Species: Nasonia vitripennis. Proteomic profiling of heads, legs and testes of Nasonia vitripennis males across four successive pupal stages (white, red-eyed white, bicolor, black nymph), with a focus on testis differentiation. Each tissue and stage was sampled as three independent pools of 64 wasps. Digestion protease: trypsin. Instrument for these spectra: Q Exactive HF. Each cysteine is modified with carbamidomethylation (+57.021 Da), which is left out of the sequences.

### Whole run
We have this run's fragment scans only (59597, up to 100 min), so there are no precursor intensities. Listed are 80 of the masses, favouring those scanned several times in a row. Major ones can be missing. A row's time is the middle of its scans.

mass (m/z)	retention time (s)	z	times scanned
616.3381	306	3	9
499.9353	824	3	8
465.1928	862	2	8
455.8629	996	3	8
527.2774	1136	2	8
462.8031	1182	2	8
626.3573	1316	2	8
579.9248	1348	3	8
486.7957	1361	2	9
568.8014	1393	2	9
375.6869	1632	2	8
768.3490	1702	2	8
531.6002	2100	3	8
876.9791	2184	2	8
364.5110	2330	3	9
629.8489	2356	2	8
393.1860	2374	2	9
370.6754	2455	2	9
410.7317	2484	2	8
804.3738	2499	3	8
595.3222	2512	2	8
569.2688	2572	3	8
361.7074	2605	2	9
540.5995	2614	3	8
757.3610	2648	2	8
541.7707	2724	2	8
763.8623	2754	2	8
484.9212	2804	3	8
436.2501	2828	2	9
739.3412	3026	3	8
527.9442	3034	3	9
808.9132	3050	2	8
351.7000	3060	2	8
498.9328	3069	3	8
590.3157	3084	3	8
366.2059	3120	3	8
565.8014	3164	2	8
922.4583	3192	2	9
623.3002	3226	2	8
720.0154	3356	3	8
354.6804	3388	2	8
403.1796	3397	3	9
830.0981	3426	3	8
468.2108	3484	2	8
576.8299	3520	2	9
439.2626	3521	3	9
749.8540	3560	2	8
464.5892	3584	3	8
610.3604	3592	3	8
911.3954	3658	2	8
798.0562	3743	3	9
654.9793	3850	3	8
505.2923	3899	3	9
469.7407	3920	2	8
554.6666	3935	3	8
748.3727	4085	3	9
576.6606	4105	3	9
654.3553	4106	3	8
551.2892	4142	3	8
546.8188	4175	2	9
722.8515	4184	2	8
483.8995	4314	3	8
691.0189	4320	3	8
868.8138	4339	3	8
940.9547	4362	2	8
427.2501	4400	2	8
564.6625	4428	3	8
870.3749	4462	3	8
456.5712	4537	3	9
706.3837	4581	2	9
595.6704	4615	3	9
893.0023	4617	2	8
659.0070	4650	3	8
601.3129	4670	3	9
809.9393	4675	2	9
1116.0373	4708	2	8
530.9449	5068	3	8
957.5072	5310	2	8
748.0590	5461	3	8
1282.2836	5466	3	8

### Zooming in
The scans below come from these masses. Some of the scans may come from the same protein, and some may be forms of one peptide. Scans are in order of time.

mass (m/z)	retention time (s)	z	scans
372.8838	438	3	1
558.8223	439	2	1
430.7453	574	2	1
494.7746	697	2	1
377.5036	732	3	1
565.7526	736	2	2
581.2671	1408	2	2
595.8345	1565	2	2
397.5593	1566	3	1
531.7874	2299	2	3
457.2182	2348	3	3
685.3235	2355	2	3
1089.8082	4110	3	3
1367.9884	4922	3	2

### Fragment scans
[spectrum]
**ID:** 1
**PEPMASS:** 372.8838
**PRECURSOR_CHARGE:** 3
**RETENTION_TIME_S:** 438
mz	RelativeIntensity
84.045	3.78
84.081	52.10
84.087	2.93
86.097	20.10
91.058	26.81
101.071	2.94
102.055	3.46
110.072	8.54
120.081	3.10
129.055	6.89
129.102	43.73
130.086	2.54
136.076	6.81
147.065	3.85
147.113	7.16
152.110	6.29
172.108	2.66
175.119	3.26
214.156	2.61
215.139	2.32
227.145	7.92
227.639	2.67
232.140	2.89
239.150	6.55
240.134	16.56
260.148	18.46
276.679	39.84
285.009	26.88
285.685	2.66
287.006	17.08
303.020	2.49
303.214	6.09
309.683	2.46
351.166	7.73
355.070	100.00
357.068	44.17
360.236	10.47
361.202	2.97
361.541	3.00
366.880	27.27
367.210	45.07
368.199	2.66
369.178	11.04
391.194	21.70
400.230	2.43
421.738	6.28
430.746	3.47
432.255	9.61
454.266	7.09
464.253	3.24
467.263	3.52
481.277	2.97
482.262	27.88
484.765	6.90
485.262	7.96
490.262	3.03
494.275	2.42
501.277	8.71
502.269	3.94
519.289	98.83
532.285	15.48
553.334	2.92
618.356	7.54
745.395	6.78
First choice: QKELVSERK [0.99]
Peak annotations: 147.113 -> y1; 303.214 -> y2; 152.110 -> y2²⁺; 432.255 -> y3; 519.289 -> y4; 260.148 -> y4²⁺; 618.356 -> y5; 309.683 -> y5²⁺; 430.746 -> y7²⁺; 129.102 -> y1-H2O; 130.086 -> y1-NH3; 501.277 -> y4-H2O; 421.738 -> y7-H2O²⁺; 239.150 -> b2-H2O; 240.134 -> b2-NH3; 369.178 -> b3-NH3; 481.277 -> b4-H2O; 482.262 -> b4-NH3; 101.071 -> a1; 366.880 -> precursor-H2O³⁺; 367.210 -> precursor-NH3³⁺; 84.045 -> Imm-E-H2O; 84.081 -> Imm-K-NH3; 86.097 -> Imm-L/I; 102.055 -> Imm-E

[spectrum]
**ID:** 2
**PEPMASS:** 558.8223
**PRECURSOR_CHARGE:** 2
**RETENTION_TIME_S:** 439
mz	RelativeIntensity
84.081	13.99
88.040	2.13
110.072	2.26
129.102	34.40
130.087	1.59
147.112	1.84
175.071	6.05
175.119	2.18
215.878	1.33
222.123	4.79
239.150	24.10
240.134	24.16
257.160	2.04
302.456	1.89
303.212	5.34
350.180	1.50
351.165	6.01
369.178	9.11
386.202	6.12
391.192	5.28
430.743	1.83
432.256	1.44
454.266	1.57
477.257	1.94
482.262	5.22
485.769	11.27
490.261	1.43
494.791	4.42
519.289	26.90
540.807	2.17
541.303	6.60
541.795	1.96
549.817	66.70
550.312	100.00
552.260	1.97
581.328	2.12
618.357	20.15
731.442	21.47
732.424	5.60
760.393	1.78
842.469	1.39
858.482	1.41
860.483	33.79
Same neutral mass as scan 1, in a different charge state and at about the same time. Shared peaks include scan 1's y1, y2, y3, y4, y5 and y7²⁺.
First choice: QKELVSERK [0.99]
Peak annotations: 147.112 -> y1; 303.212 -> y2; 432.256 -> y3; 519.289 -> y4; 618.357 -> y5; 731.442 -> y6; 860.483 -> y7; 430.743 -> y7²⁺; 494.791 -> y8²⁺; 257.160 -> b2; 386.202 -> b3; 485.769 -> b8²⁺; 129.102 -> y1-H2O; 130.087 -> y1-NH3; 842.469 -> y7-H2O; 239.150 -> b2-H2O; 240.134 -> b2-NH3; 369.178 -> b3-NH3; 482.262 -> b4-NH3; 581.328 -> b5-NH3; 477.257 -> b8-NH3²⁺; 549.817 -> precursor-H2O²⁺; 550.312 -> precursor-NH3²⁺; 84.081 -> Imm-K-NH3

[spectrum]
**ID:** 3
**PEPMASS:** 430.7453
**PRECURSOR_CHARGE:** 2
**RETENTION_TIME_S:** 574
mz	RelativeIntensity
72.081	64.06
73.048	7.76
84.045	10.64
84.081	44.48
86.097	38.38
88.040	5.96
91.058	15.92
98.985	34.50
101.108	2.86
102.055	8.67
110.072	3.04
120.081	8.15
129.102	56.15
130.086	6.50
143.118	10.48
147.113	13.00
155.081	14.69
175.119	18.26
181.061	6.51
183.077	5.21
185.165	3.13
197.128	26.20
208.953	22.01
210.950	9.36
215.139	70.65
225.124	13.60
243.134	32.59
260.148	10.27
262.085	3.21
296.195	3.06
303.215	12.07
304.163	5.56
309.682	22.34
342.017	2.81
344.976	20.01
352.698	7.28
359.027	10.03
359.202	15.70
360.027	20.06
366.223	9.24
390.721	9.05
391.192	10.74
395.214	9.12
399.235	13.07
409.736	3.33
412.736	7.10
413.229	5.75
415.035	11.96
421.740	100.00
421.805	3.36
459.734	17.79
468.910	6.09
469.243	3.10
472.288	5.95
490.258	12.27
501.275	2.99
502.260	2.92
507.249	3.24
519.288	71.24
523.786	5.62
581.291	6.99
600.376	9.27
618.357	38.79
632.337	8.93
Compared with scan 1, the neutral mass is about 256.15 Da lighter. Recurring here: that scan's y1, y2, y4, y4²⁺, y5 and y5²⁺.
First choice: ELVSERK [0.80]
Peak annotations: 147.113 -> y1; 303.215 -> y2; 519.288 -> y4; 260.148 -> y4²⁺; 618.357 -> y5; 309.682 -> y5²⁺; 366.223 -> y6²⁺; 243.134 -> b2; 129.102 -> y1-H2O; 130.086 -> y1-NH3; 501.275 -> y4-H2O; 502.260 -> y4-NH3; 225.124 -> b2-H2O; 102.055 -> a1; 215.139 -> a2; 421.740 -> precursor-H2O²⁺; 72.081 -> Imm-V; 84.045 -> Imm-E-H2O; 84.081 -> Imm-K-NH3; 86.097 -> Imm-L/I; 101.108 -> Imm-K

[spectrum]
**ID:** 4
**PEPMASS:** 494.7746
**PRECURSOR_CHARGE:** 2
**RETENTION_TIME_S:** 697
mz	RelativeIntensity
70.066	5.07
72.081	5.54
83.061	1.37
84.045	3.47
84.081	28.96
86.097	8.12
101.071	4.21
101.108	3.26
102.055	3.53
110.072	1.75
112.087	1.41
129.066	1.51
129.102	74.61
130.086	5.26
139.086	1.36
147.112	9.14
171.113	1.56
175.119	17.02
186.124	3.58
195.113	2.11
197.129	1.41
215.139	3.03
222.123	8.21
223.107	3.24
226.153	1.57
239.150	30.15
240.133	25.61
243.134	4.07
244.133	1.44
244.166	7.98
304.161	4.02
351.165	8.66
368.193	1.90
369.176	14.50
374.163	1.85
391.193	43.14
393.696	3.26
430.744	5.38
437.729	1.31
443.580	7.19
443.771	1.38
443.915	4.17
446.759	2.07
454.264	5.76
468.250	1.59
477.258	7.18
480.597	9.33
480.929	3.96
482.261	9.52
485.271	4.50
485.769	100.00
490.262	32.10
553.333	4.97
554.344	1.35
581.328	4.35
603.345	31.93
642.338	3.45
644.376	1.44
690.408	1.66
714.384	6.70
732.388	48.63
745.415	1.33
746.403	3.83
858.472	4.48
Against scan 1, this peptide measures about 128.09 Da lighter. Moved by the same mass: scan 1's y2 to 175.119 (y1 here), y3 to 304.161 (y2 here), y4 to 391.193 (y3 here), y5 to 490.262 (y4 here).
First choice: QKELVSER [0.99]
Peak annotations: 175.119 -> y1; 304.161 -> y2; 391.193 -> y3; 490.262 -> y4; 603.345 -> y5; 732.388 -> y6; 430.744 -> y7²⁺; 374.163 -> y3-NH3; 714.384 -> y6-H2O; 239.150 -> b2-H2O; 240.133 -> b2-NH3; 368.193 -> b3-H2O; 369.176 -> b3-NH3; 482.261 -> b4-NH3; 581.328 -> b5-NH3; 101.071 -> a1; 485.769 -> precursor-H2O²⁺; 215.139 -> int. EL-CO; 243.134 -> int. EL; 72.081 -> Imm-V; 84.045 -> Imm-E-H2O; 84.081 -> Imm-K-NH3; 86.097 -> Imm-L/I; 101.108 -> Imm-K; 102.055 -> Imm-E; 112.087 -> Imm-R-NH3

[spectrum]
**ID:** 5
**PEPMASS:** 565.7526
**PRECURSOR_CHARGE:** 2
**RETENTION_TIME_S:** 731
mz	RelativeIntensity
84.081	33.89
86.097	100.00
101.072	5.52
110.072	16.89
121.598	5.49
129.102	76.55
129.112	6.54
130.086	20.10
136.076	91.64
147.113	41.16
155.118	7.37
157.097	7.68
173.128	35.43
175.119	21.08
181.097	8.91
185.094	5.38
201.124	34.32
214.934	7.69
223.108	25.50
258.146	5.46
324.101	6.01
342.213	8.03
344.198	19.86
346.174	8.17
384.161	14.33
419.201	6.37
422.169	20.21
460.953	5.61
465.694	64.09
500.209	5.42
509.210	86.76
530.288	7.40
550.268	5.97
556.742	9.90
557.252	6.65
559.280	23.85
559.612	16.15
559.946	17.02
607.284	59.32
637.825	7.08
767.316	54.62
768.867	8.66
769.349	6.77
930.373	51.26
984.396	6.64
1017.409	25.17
First choice: LSYCGKCDK [0.99]
Peak annotations: 147.113 -> y1; 422.169 -> y3; 550.268 -> y4; 607.284 -> y5; 767.316 -> y6; 384.161 -> y6²⁺; 930.373 -> y7; 465.694 -> y7²⁺; 1017.409 -> y8; 509.210 -> y8²⁺; 201.124 -> b2; 984.396 -> b8; 129.102 -> y1-H2O; 130.086 -> y1-NH3; 500.209 -> y8-H2O²⁺; 346.174 -> b3-H2O; 173.128 -> a2; 556.742 -> precursor-H2O²⁺; 324.101 -> int. YC; 84.081 -> Imm-K-NH3; 86.097 -> Imm-L/I; 136.076 -> Imm-Y

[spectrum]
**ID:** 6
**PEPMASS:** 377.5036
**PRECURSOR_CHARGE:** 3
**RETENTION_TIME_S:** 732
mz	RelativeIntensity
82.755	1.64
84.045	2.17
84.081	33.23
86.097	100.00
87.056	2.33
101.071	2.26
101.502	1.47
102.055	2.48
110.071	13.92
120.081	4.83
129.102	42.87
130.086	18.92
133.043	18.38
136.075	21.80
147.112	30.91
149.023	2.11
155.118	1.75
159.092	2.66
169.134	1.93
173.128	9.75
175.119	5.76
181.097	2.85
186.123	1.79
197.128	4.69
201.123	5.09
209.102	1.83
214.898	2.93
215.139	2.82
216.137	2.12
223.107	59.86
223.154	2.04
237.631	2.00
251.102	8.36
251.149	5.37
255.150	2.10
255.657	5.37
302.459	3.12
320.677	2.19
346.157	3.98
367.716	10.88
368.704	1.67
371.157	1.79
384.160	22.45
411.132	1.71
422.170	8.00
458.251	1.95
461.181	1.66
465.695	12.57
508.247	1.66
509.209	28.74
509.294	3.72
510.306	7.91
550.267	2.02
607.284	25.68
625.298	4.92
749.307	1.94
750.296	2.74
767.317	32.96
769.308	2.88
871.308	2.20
Same neutral mass as scan 5, in a different charge state and at about the same time. The peaks in common include that scan's y1, y3, y4, y5, y6, y6²⁺, y7²⁺ and y8²⁺.
First choice: LSYCGKCDK [0.99]
Peak annotations: 147.112 -> y1; 422.170 -> y3; 550.267 -> y4; 607.284 -> y5; 767.317 -> y6; 384.160 -> y6²⁺; 465.695 -> y7²⁺; 509.209 -> y8²⁺; 201.123 -> b2; 129.102 -> y1-H2O; 130.086 -> y1-NH3; 749.307 -> y6-H2O; 750.296 -> y6-NH3; 173.128 -> a2; 186.123 -> int. GK; 223.107 -> int. SY-CO; 251.102 -> int. SY; 411.132 -> int. SYC; 461.181 -> int. GKCD; 84.081 -> Imm-K-NH3; 86.097 -> Imm-L/I; 133.043 -> Imm-C(cam); 136.075 -> Imm-Y

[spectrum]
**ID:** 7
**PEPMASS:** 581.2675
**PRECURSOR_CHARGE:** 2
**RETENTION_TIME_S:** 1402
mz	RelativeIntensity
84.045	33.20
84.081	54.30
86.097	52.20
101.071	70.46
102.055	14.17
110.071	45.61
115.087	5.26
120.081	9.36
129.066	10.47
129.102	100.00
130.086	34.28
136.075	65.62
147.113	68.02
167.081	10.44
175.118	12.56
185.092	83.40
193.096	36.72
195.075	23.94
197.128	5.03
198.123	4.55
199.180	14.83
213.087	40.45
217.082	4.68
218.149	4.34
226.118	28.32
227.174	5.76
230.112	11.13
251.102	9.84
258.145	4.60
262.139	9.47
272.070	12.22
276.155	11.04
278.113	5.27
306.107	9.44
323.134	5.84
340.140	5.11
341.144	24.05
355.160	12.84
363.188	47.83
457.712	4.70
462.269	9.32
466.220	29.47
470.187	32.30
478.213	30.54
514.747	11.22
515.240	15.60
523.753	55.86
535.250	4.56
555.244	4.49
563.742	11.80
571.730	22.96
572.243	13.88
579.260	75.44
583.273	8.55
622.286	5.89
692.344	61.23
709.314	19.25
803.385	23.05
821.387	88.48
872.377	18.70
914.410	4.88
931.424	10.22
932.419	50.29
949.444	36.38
First choice: DPQELTDSEK [0.99]
Peak annotations: 147.113 -> y1; 276.155 -> y2; 363.188 -> y3; 478.213 -> y4; 579.260 -> y5; 692.344 -> y6; 821.387 -> y7; 949.444 -> y8; 523.753 -> y9²⁺; 213.087 -> b2; 341.144 -> b3; 470.187 -> b4; 583.273 -> b5; 129.102 -> y1-H2O; 130.086 -> y1-NH3; 258.145 -> y2-H2O; 932.419 -> y8-NH3; 466.220 -> y8-H2O²⁺; 514.747 -> y9-H2O²⁺; 515.240 -> y9-NH3²⁺; 195.075 -> b2-H2O; 323.134 -> b3-H2O; 185.092 -> a2; 198.123 -> int. PQ-CO; 217.082 -> int. TD; 226.118 -> int. PQ; 355.160 -> int. PQE; 84.045 -> Imm-E-H2O; 84.081 -> Imm-K-NH3; 86.097 -> Imm-L/I; 101.071 -> Imm-Q; 102.055 -> Imm-E

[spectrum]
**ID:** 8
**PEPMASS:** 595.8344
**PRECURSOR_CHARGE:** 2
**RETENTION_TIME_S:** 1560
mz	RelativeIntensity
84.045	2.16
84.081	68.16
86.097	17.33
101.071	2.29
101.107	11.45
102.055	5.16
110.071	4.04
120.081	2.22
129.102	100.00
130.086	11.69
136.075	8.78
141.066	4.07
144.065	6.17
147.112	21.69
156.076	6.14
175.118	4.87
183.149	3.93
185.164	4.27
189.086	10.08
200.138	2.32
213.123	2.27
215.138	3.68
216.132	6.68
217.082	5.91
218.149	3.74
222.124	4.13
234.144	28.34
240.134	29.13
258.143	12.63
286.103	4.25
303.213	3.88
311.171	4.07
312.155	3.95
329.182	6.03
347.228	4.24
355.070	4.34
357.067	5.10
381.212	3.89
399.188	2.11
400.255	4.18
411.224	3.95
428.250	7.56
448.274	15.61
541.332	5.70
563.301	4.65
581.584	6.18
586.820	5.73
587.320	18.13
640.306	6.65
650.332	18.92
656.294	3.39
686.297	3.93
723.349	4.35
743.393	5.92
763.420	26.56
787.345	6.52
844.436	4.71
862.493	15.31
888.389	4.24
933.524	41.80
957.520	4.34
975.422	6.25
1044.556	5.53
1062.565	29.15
First choice: KEAVISDTLSK [0.99]
Peak annotations: 147.112 -> y1; 234.144 -> y2; 347.228 -> y3; 448.274 -> y4; 563.301 -> y5; 650.332 -> y6; 763.420 -> y7; 862.493 -> y8; 933.524 -> y9; 1062.565 -> y10; 258.143 -> b2; 329.182 -> b3; 428.250 -> b4; 541.332 -> b5; 743.393 -> b7; 844.436 -> b8; 957.520 -> b9; 1044.556 -> b10; 129.102 -> y1-H2O; 130.086 -> y1-NH3; 216.132 -> y2-H2O; 240.134 -> b2-H2O; 311.171 -> b3-H2O; 312.155 -> b3-NH3; 411.224 -> b4-NH3; 101.107 -> a1; 400.255 -> a4; 586.820 -> precursor-H2O²⁺; 587.320 -> precursor-NH3²⁺; 189.086 -> int. DT-CO; 215.138 -> int. TL; 217.082 -> int. DT; 84.045 -> Imm-E-H2O; 84.081 -> Imm-K-NH3; 86.097 -> Imm-L/I; 102.055 -> Imm-E

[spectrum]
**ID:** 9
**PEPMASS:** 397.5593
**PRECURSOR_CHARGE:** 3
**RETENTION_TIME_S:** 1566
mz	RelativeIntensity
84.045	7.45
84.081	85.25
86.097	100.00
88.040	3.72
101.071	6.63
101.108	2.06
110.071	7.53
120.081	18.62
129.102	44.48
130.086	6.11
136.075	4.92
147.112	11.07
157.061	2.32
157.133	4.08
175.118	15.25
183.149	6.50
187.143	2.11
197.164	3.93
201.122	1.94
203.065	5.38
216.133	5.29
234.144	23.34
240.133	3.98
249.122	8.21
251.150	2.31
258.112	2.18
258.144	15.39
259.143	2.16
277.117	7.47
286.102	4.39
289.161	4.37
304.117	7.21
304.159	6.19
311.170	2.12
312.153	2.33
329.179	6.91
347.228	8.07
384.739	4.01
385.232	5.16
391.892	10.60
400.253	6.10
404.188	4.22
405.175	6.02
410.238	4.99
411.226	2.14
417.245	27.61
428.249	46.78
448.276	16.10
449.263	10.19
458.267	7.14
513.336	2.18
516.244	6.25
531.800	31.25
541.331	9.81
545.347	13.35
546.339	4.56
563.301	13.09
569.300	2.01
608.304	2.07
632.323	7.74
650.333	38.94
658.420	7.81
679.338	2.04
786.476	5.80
The same neutral mass as scan 8, in a different charge state and at about the same time. The peaks in common include scan 8's b4, b5, y1, y2, y3, y4, y5 and y6.
First choice: KEAVISDTLSK [0.99]
Peak annotations: 147.112 -> y1; 234.144 -> y2; 347.228 -> y3; 448.276 -> y4; 563.301 -> y5; 650.333 -> y6; 258.144 -> b2; 329.179 -> b3; 428.249 -> b4; 541.331 -> b5; 129.102 -> y1-H2O; 130.086 -> y1-NH3; 216.133 -> y2-H2O; 632.323 -> y6-H2O; 240.133 -> b2-H2O; 311.170 -> b3-H2O; 312.153 -> b3-NH3; 410.238 -> b4-H2O; 411.226 -> b4-NH3; 101.108 -> a1; 400.253 -> a4; 513.336 -> a5; 201.122 -> int. IS; 203.065 -> int. SD; 84.045 -> Imm-E-H2O; 84.081 -> Imm-K-NH3; 86.097 -> Imm-L/I; 88.040 -> Imm-D

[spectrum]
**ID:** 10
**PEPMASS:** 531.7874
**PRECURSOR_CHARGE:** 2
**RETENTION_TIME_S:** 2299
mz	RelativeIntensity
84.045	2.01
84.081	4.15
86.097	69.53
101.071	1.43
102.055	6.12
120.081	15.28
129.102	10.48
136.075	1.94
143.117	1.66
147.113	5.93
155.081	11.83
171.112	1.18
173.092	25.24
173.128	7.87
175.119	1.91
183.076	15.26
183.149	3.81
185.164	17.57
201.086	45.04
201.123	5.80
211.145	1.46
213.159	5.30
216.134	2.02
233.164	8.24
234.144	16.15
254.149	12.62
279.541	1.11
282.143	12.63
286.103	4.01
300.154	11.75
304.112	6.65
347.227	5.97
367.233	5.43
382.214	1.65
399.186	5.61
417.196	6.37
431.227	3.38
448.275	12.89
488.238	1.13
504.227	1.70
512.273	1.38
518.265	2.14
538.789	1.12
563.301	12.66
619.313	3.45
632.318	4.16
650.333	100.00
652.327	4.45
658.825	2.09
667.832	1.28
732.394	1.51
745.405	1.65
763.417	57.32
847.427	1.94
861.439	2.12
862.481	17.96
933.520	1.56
Compared with scan 8, the neutral mass is about 128.09 Da lighter. Recurring here: that scan's y2, y3, y4, y5, y6, y7, y8 and y9. Shifted by that mass: scan 8's b3 to 201.086 (b2 here), b4 to 300.154 (b3 here).
First choice: EAVISDTLSK [0.99]
Peak annotations: 147.113 -> y1; 234.144 -> y2; 347.227 -> y3; 448.275 -> y4; 563.301 -> y5; 650.333 -> y6; 763.417 -> y7; 382.214 -> y7²⁺; 862.481 -> y8; 933.520 -> y9; 201.086 -> b2; 300.154 -> b3; 129.102 -> y1-H2O; 216.134 -> y2-H2O; 632.318 -> y6-H2O; 745.405 -> y7-H2O; 183.076 -> b2-H2O; 282.143 -> b3-H2O; 102.055 -> a1; 173.092 -> a2; 143.117 -> int. AV-CO; 171.112 -> int. AV; 173.128 -> int. IS-CO; 185.164 -> int. VI-CO; 201.123 -> int. IS; 213.159 -> int. VI; 286.103 -> int. SDT-H2O; 304.112 -> int. SDT; 417.196 -> int. ISDT; 84.045 -> Imm-E-H2O; 84.081 -> Imm-K-NH3; 86.097 -> Imm-L/I

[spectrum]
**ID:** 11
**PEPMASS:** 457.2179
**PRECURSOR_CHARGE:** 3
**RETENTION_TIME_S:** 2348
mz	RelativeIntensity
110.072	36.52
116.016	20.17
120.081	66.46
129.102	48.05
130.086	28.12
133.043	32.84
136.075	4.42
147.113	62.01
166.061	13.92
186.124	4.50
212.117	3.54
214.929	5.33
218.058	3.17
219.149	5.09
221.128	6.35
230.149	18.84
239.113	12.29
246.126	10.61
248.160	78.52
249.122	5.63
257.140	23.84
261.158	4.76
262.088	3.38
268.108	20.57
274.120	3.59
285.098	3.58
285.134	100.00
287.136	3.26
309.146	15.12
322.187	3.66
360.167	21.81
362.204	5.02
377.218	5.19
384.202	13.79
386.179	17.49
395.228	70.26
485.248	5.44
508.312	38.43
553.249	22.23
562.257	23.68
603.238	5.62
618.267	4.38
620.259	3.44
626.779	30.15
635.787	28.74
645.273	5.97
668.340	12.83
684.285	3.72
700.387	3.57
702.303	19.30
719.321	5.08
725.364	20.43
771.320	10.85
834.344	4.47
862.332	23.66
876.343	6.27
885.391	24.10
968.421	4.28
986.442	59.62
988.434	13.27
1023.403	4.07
First choice: VFHTCGCIFTK [0.99]
Peak annotations: 147.113 -> y1; 248.160 -> y2; 395.228 -> y3; 508.312 -> y4; 668.340 -> y5; 725.364 -> y6; 885.391 -> y7; 986.442 -> y8; 562.257 -> y9²⁺; 635.787 -> y10²⁺; 384.202 -> b3; 485.248 -> b4; 702.303 -> b6; 862.332 -> b7; 129.102 -> y1-H2O; 130.086 -> y1-NH3; 230.149 -> y2-H2O; 377.218 -> y3-H2O; 553.249 -> y9-H2O²⁺; 626.779 -> y10-H2O²⁺; 684.285 -> b6-H2O; 219.149 -> a2; 218.058 -> int. CG; 221.128 -> int. FT-CO; 239.113 -> int. HT; 246.126 -> int. CI-CO; 249.122 -> int. FT; 257.140 -> int. FH-CO; 261.158 -> int. IF; 274.120 -> int. CI; 285.134 -> int. FH; 362.204 -> int. IFT; 386.179 -> int. FHT; 110.072 -> Imm-H; 120.081 -> Imm-F; 133.043 -> Imm-C(cam)

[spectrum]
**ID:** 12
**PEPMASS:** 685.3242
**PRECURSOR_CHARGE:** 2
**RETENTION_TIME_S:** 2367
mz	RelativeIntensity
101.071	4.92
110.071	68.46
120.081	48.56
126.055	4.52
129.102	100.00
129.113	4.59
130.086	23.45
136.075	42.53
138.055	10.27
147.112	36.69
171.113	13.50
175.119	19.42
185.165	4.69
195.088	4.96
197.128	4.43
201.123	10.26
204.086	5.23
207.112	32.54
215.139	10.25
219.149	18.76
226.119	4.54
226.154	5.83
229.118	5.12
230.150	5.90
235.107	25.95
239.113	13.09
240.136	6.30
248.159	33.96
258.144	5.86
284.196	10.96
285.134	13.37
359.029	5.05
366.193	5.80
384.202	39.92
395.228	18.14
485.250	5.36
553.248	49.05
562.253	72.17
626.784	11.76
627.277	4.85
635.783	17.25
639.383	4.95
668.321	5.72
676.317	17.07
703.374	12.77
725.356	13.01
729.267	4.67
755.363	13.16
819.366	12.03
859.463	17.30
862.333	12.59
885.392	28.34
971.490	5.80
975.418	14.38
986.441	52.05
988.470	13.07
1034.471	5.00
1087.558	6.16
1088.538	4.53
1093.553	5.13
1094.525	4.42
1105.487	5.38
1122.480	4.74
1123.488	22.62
Same neutral mass as scan 11, at another charge and at about the same time. The peaks in common include that scan's y1, y2, y3, y6, y7, y8, y9²⁺ and y10²⁺.
First choice: VFHTCGCIFTK [0.99]
Peak annotations: 147.112 -> y1; 248.159 -> y2; 395.228 -> y3; 725.356 -> y6; 885.392 -> y7; 986.441 -> y8; 1123.488 -> y9; 562.253 -> y9²⁺; 635.783 -> y10²⁺; 384.202 -> b3; 485.250 -> b4; 862.333 -> b7; 975.418 -> b8; 1122.480 -> b9; 129.102 -> y1-H2O; 130.086 -> y1-NH3; 230.150 -> y2-H2O; 1105.487 -> y9-H2O; 553.248 -> y9-H2O²⁺; 626.784 -> y10-H2O²⁺; 366.193 -> b3-H2O; 219.149 -> a2; 676.317 -> precursor-H2O²⁺; 239.113 -> int. HT; 285.134 -> int. FH; 110.071 -> Imm-H; 120.081 -> Imm-F

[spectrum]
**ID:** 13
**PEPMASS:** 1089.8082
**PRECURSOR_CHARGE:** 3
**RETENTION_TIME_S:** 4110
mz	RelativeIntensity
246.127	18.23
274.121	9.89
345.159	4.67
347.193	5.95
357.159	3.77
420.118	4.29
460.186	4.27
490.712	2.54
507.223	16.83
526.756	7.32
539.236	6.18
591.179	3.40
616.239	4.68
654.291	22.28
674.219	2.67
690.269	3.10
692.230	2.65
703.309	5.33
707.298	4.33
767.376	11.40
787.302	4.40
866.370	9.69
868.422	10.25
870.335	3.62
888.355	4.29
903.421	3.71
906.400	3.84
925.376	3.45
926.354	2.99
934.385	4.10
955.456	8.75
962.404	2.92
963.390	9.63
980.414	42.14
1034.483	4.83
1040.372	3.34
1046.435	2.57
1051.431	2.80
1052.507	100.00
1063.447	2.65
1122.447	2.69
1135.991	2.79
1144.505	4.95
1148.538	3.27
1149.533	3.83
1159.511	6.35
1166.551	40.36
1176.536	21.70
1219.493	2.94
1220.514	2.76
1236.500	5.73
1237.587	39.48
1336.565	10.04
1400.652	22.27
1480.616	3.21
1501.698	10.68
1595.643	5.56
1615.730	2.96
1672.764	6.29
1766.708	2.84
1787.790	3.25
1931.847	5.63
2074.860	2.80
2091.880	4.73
First choice: CIADKDYNPVCGSDGNTYANPSTLFCAEK [0.99]
Peak annotations: 347.193 -> y3; 507.223 -> y4; 654.291 -> y5; 767.376 -> y6; 868.422 -> y7; 955.456 -> y8; 1052.507 -> y9; 526.756 -> y9²⁺; 1166.551 -> y10; 1237.587 -> y11; 1400.652 -> y12; 1501.698 -> y13; 1615.730 -> y14; 1672.764 -> y15; 1787.790 -> y16; 1931.847 -> y18; 2091.880 -> y19; 1046.435 -> y19²⁺; 1144.505 -> y21²⁺; 274.121 -> b2; 345.159 -> b3; 460.186 -> b4; 703.309 -> b6; 866.370 -> b7; 980.414 -> b8; 490.712 -> b8²⁺; 539.236 -> b9²⁺; 1176.536 -> b10; 1336.565 -> b11; 1480.616 -> b13; 1595.643 -> b14; 1766.708 -> b16; 934.385 -> b17²⁺; 1051.431 -> b19²⁺; 1148.538 -> y10-H2O; 1149.533 -> y10-NH3; 2074.860 -> y19-NH3; 1135.991 -> y21-NH3²⁺; 962.404 -> b8-H2O; 963.390 -> b8-NH3; 1159.511 -> b10-NH3; 925.376 -> b17-H2O²⁺; 246.127 -> a2; 357.159 -> int. PVC; 420.118 -> int. CGSD; 616.239 -> int. PVCGSD

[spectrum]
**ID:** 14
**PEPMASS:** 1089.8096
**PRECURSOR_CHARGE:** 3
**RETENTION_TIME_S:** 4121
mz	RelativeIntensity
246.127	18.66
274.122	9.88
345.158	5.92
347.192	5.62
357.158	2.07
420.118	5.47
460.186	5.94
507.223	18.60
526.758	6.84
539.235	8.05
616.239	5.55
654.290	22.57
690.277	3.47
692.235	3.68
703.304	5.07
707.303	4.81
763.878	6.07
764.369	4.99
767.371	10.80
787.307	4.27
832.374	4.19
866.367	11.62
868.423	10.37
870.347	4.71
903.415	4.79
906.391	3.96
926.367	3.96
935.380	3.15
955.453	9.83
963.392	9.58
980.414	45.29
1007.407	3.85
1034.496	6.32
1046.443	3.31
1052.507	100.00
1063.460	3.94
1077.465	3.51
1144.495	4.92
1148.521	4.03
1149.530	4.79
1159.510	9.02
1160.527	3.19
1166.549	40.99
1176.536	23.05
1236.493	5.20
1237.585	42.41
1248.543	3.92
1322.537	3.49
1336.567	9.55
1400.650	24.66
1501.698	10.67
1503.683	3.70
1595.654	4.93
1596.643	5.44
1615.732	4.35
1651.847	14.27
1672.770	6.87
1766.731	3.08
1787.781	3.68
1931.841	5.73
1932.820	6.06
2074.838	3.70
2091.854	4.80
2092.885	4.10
The same precursor as scan 13 and at about the same time. Shared peaks include scan 13's y13, y14, y15, y16, y18, y19, y19²⁺ and y21²⁺.
First choice: CIADKDYNPVCGSDGNTYANPSTLFCAEK [0.99]
Peak annotations: 347.192 -> y3; 507.223 -> y4; 654.290 -> y5; 767.371 -> y6; 868.423 -> y7; 955.453 -> y8; 1052.507 -> y9; 526.758 -> y9²⁺; 1166.549 -> y10; 1237.585 -> y11; 1400.650 -> y12; 1501.698 -> y13; 1615.732 -> y14; 1672.770 -> y15; 1787.781 -> y16; 1931.841 -> y18; 2091.854 -> y19; 1046.443 -> y19²⁺; 1144.495 -> y21²⁺; 274.122 -> b2; 345.158 -> b3; 460.186 -> b4; 703.304 -> b6; 866.367 -> b7; 980.414 -> b8; 1077.465 -> b9; 539.235 -> b9²⁺; 1176.536 -> b10; 1336.567 -> b11; 1595.654 -> b14; 1766.731 -> b16; 1034.496 -> y9-H2O; 1149.530 -> y10-NH3; 2074.838 -> y19-NH3; 963.392 -> b8-NH3; 1159.510 -> b10-NH3; 1007.407 -> b18-NH3²⁺; 246.127 -> a2; 357.158 -> int. PVC; 420.118 -> int. CGSD; 616.239 -> int. PVCGSD

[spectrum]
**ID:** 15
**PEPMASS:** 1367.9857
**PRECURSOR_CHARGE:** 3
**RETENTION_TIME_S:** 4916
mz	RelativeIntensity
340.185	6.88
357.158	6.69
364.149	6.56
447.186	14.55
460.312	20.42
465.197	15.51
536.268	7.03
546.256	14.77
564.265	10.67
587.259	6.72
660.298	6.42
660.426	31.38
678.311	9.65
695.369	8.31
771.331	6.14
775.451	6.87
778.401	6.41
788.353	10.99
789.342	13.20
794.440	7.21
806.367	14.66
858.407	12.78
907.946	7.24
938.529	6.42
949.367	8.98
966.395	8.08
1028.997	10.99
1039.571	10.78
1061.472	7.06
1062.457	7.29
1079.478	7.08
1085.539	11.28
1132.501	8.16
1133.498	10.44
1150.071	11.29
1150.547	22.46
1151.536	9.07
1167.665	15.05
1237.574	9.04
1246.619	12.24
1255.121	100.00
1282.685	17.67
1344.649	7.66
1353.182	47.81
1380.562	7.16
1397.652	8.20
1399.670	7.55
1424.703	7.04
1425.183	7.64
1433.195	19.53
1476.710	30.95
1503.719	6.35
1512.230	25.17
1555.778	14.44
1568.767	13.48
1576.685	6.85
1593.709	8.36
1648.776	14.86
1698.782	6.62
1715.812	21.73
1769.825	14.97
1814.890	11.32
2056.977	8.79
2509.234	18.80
First choice: FTDTVNQCLASCPVPLELNQVCGTDDKTYDSISILK [0.99]
Peak annotations: 460.312 -> y4; 660.426 -> y6; 775.451 -> y7; 938.529 -> y8; 1039.571 -> y9; 1167.665 -> y10; 1282.685 -> y11; 1555.778 -> y14; 778.401 -> y14²⁺; 1715.812 -> y15; 858.407 -> y15²⁺; 1814.890 -> y16; 907.946 -> y16²⁺; 2056.977 -> y18; 1028.997 -> y18²⁺; 1085.539 -> y19²⁺; 1150.071 -> y20²⁺; 2509.234 -> y22; 1255.121 -> y22²⁺; 1353.182 -> y24²⁺; 1433.195 -> y25²⁺; 1476.710 -> y26²⁺; 1512.230 -> y27²⁺; 1568.767 -> y28²⁺; 1648.776 -> y29²⁺; 1769.825 -> y31²⁺; 364.149 -> b3; 465.197 -> b4; 564.265 -> b5; 678.311 -> b6; 806.367 -> b7; 966.395 -> b8; 1079.478 -> b9; 1593.709 -> b14; 1698.782 -> y15-NH3; 1246.619 -> y22-NH3²⁺; 1424.703 -> y25-NH3²⁺; 1503.719 -> y27-NH3²⁺; 447.186 -> b4-H2O; 546.256 -> b5-H2O; 660.298 -> b6-H2O; 788.353 -> b7-H2O; 789.342 -> b7-NH3; 949.367 -> b8-NH3; 1061.472 -> b9-H2O; 1062.457 -> b9-NH3; 1132.501 -> b10-H2O; 1133.498 -> b10-NH3; 1380.562 -> b12-NH3; 1576.685 -> b14-NH3; 536.268 -> a5; 340.185 -> int. PLE; 357.158 -> int. CPV; 695.369 -> int. PLELNQ

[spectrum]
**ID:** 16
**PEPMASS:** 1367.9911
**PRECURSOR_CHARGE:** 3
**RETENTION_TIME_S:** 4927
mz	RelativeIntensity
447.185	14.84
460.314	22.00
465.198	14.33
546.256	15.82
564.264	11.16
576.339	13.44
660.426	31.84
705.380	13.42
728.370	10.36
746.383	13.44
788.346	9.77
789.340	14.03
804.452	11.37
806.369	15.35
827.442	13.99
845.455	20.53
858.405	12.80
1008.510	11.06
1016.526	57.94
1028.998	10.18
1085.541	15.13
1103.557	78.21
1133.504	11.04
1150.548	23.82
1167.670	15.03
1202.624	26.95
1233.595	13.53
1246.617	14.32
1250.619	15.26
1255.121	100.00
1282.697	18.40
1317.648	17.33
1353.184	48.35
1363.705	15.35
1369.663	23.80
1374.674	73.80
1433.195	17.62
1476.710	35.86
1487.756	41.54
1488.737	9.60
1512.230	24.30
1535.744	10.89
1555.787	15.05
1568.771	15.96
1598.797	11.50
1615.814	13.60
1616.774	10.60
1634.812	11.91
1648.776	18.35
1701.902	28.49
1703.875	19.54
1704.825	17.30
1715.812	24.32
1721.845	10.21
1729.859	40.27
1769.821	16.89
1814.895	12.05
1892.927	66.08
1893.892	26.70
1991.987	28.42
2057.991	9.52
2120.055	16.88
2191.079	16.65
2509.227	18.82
Same precursor as scan 15 and at about the same time. The peaks in common include that scan's y22²⁺, y24²⁺, y25²⁺, y26²⁺, y27²⁺, y28²⁺, y29²⁺ and y31²⁺.
First choice: FTDTVNQCLASCPVPLELNQVCGTDDKTYDSISILK [0.99]
Peak annotations: 460.314 -> y4; 660.426 -> y6; 1167.670 -> y10; 1282.697 -> y11; 1555.787 -> y14; 1715.812 -> y15; 858.405 -> y15²⁺; 1814.895 -> y16; 1028.998 -> y18²⁺; 1085.541 -> y19²⁺; 2509.227 -> y22; 1255.121 -> y22²⁺; 1353.184 -> y24²⁺; 1433.195 -> y25²⁺; 1476.710 -> y26²⁺; 1512.230 -> y27²⁺; 1568.771 -> y28²⁺; 1648.776 -> y29²⁺; 1769.821 -> y31²⁺; 465.198 -> b4; 564.264 -> b5; 806.369 -> b7; 1246.617 -> y22-NH3²⁺; 447.185 -> b4-H2O; 546.256 -> b5-H2O; 788.346 -> b7-H2O; 789.340 -> b7-NH3; 1133.504 -> b10-NH3

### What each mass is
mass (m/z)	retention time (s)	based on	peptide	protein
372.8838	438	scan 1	QKELVSERK	Kazal-like domain-containing protein (A0A7M7QMC3)
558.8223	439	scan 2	QKELVSERK	Kazal-like domain-containing protein (A0A7M7QMC3)
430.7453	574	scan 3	ELVSERK (uncertain)	Kazal-like domain-containing protein (A0A7M7QMC3), if the peptide is right
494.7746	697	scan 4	QKELVSER	Kazal-like domain-containing protein (A0A7M7QMC3)
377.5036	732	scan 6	LSYCGKCDK	Kazal-like domain-containing protein (A0A7M7QMC3)
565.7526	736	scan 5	LSYCGKCDK	Kazal-like domain-containing protein (A0A7M7QMC3)
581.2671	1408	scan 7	DPQELTDSEK	Kazal-like domain-containing protein (A0A7M7QMC3)
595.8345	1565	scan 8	KEAVISDTLSK	Kazal-like domain-containing protein (A0A7M7QMC3)
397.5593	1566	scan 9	KEAVISDTLSK	Kazal-like domain-containing protein (A0A7M7QMC3)
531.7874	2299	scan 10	EAVISDTLSK	Kazal-like domain-containing protein (A0A7M7QMC3)
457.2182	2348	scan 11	VFHTCGCIFTK	Kazal-like domain-containing protein (A0A7M7QMC3)
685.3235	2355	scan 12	VFHTCGCIFTK	Kazal-like domain-containing protein (A0A7M7QMC3)
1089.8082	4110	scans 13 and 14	CIADKDYNPVCGSDGNTYANPSTLFCAEK	Kazal-like domain-containing protein (A0A7M7QMC3)
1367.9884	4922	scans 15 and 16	FTDTVNQCLASCPVPLELNQVCGTDDKTYDSISILK	Kazal-like domain-containing protein (A0A7M7QMC3)

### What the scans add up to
- Scans 1, 2, 4, 5, 6, 7, 8, 9, 10, 11, 12, 13, 14, 15 and 16: 9 peptides of Kazal-like domain-containing protein (A0A7M7QMC3). These scans cover residues 257-266, 270-305, 329-357 and 365-403 of its 1241 residues. Scan 3 may belong here too.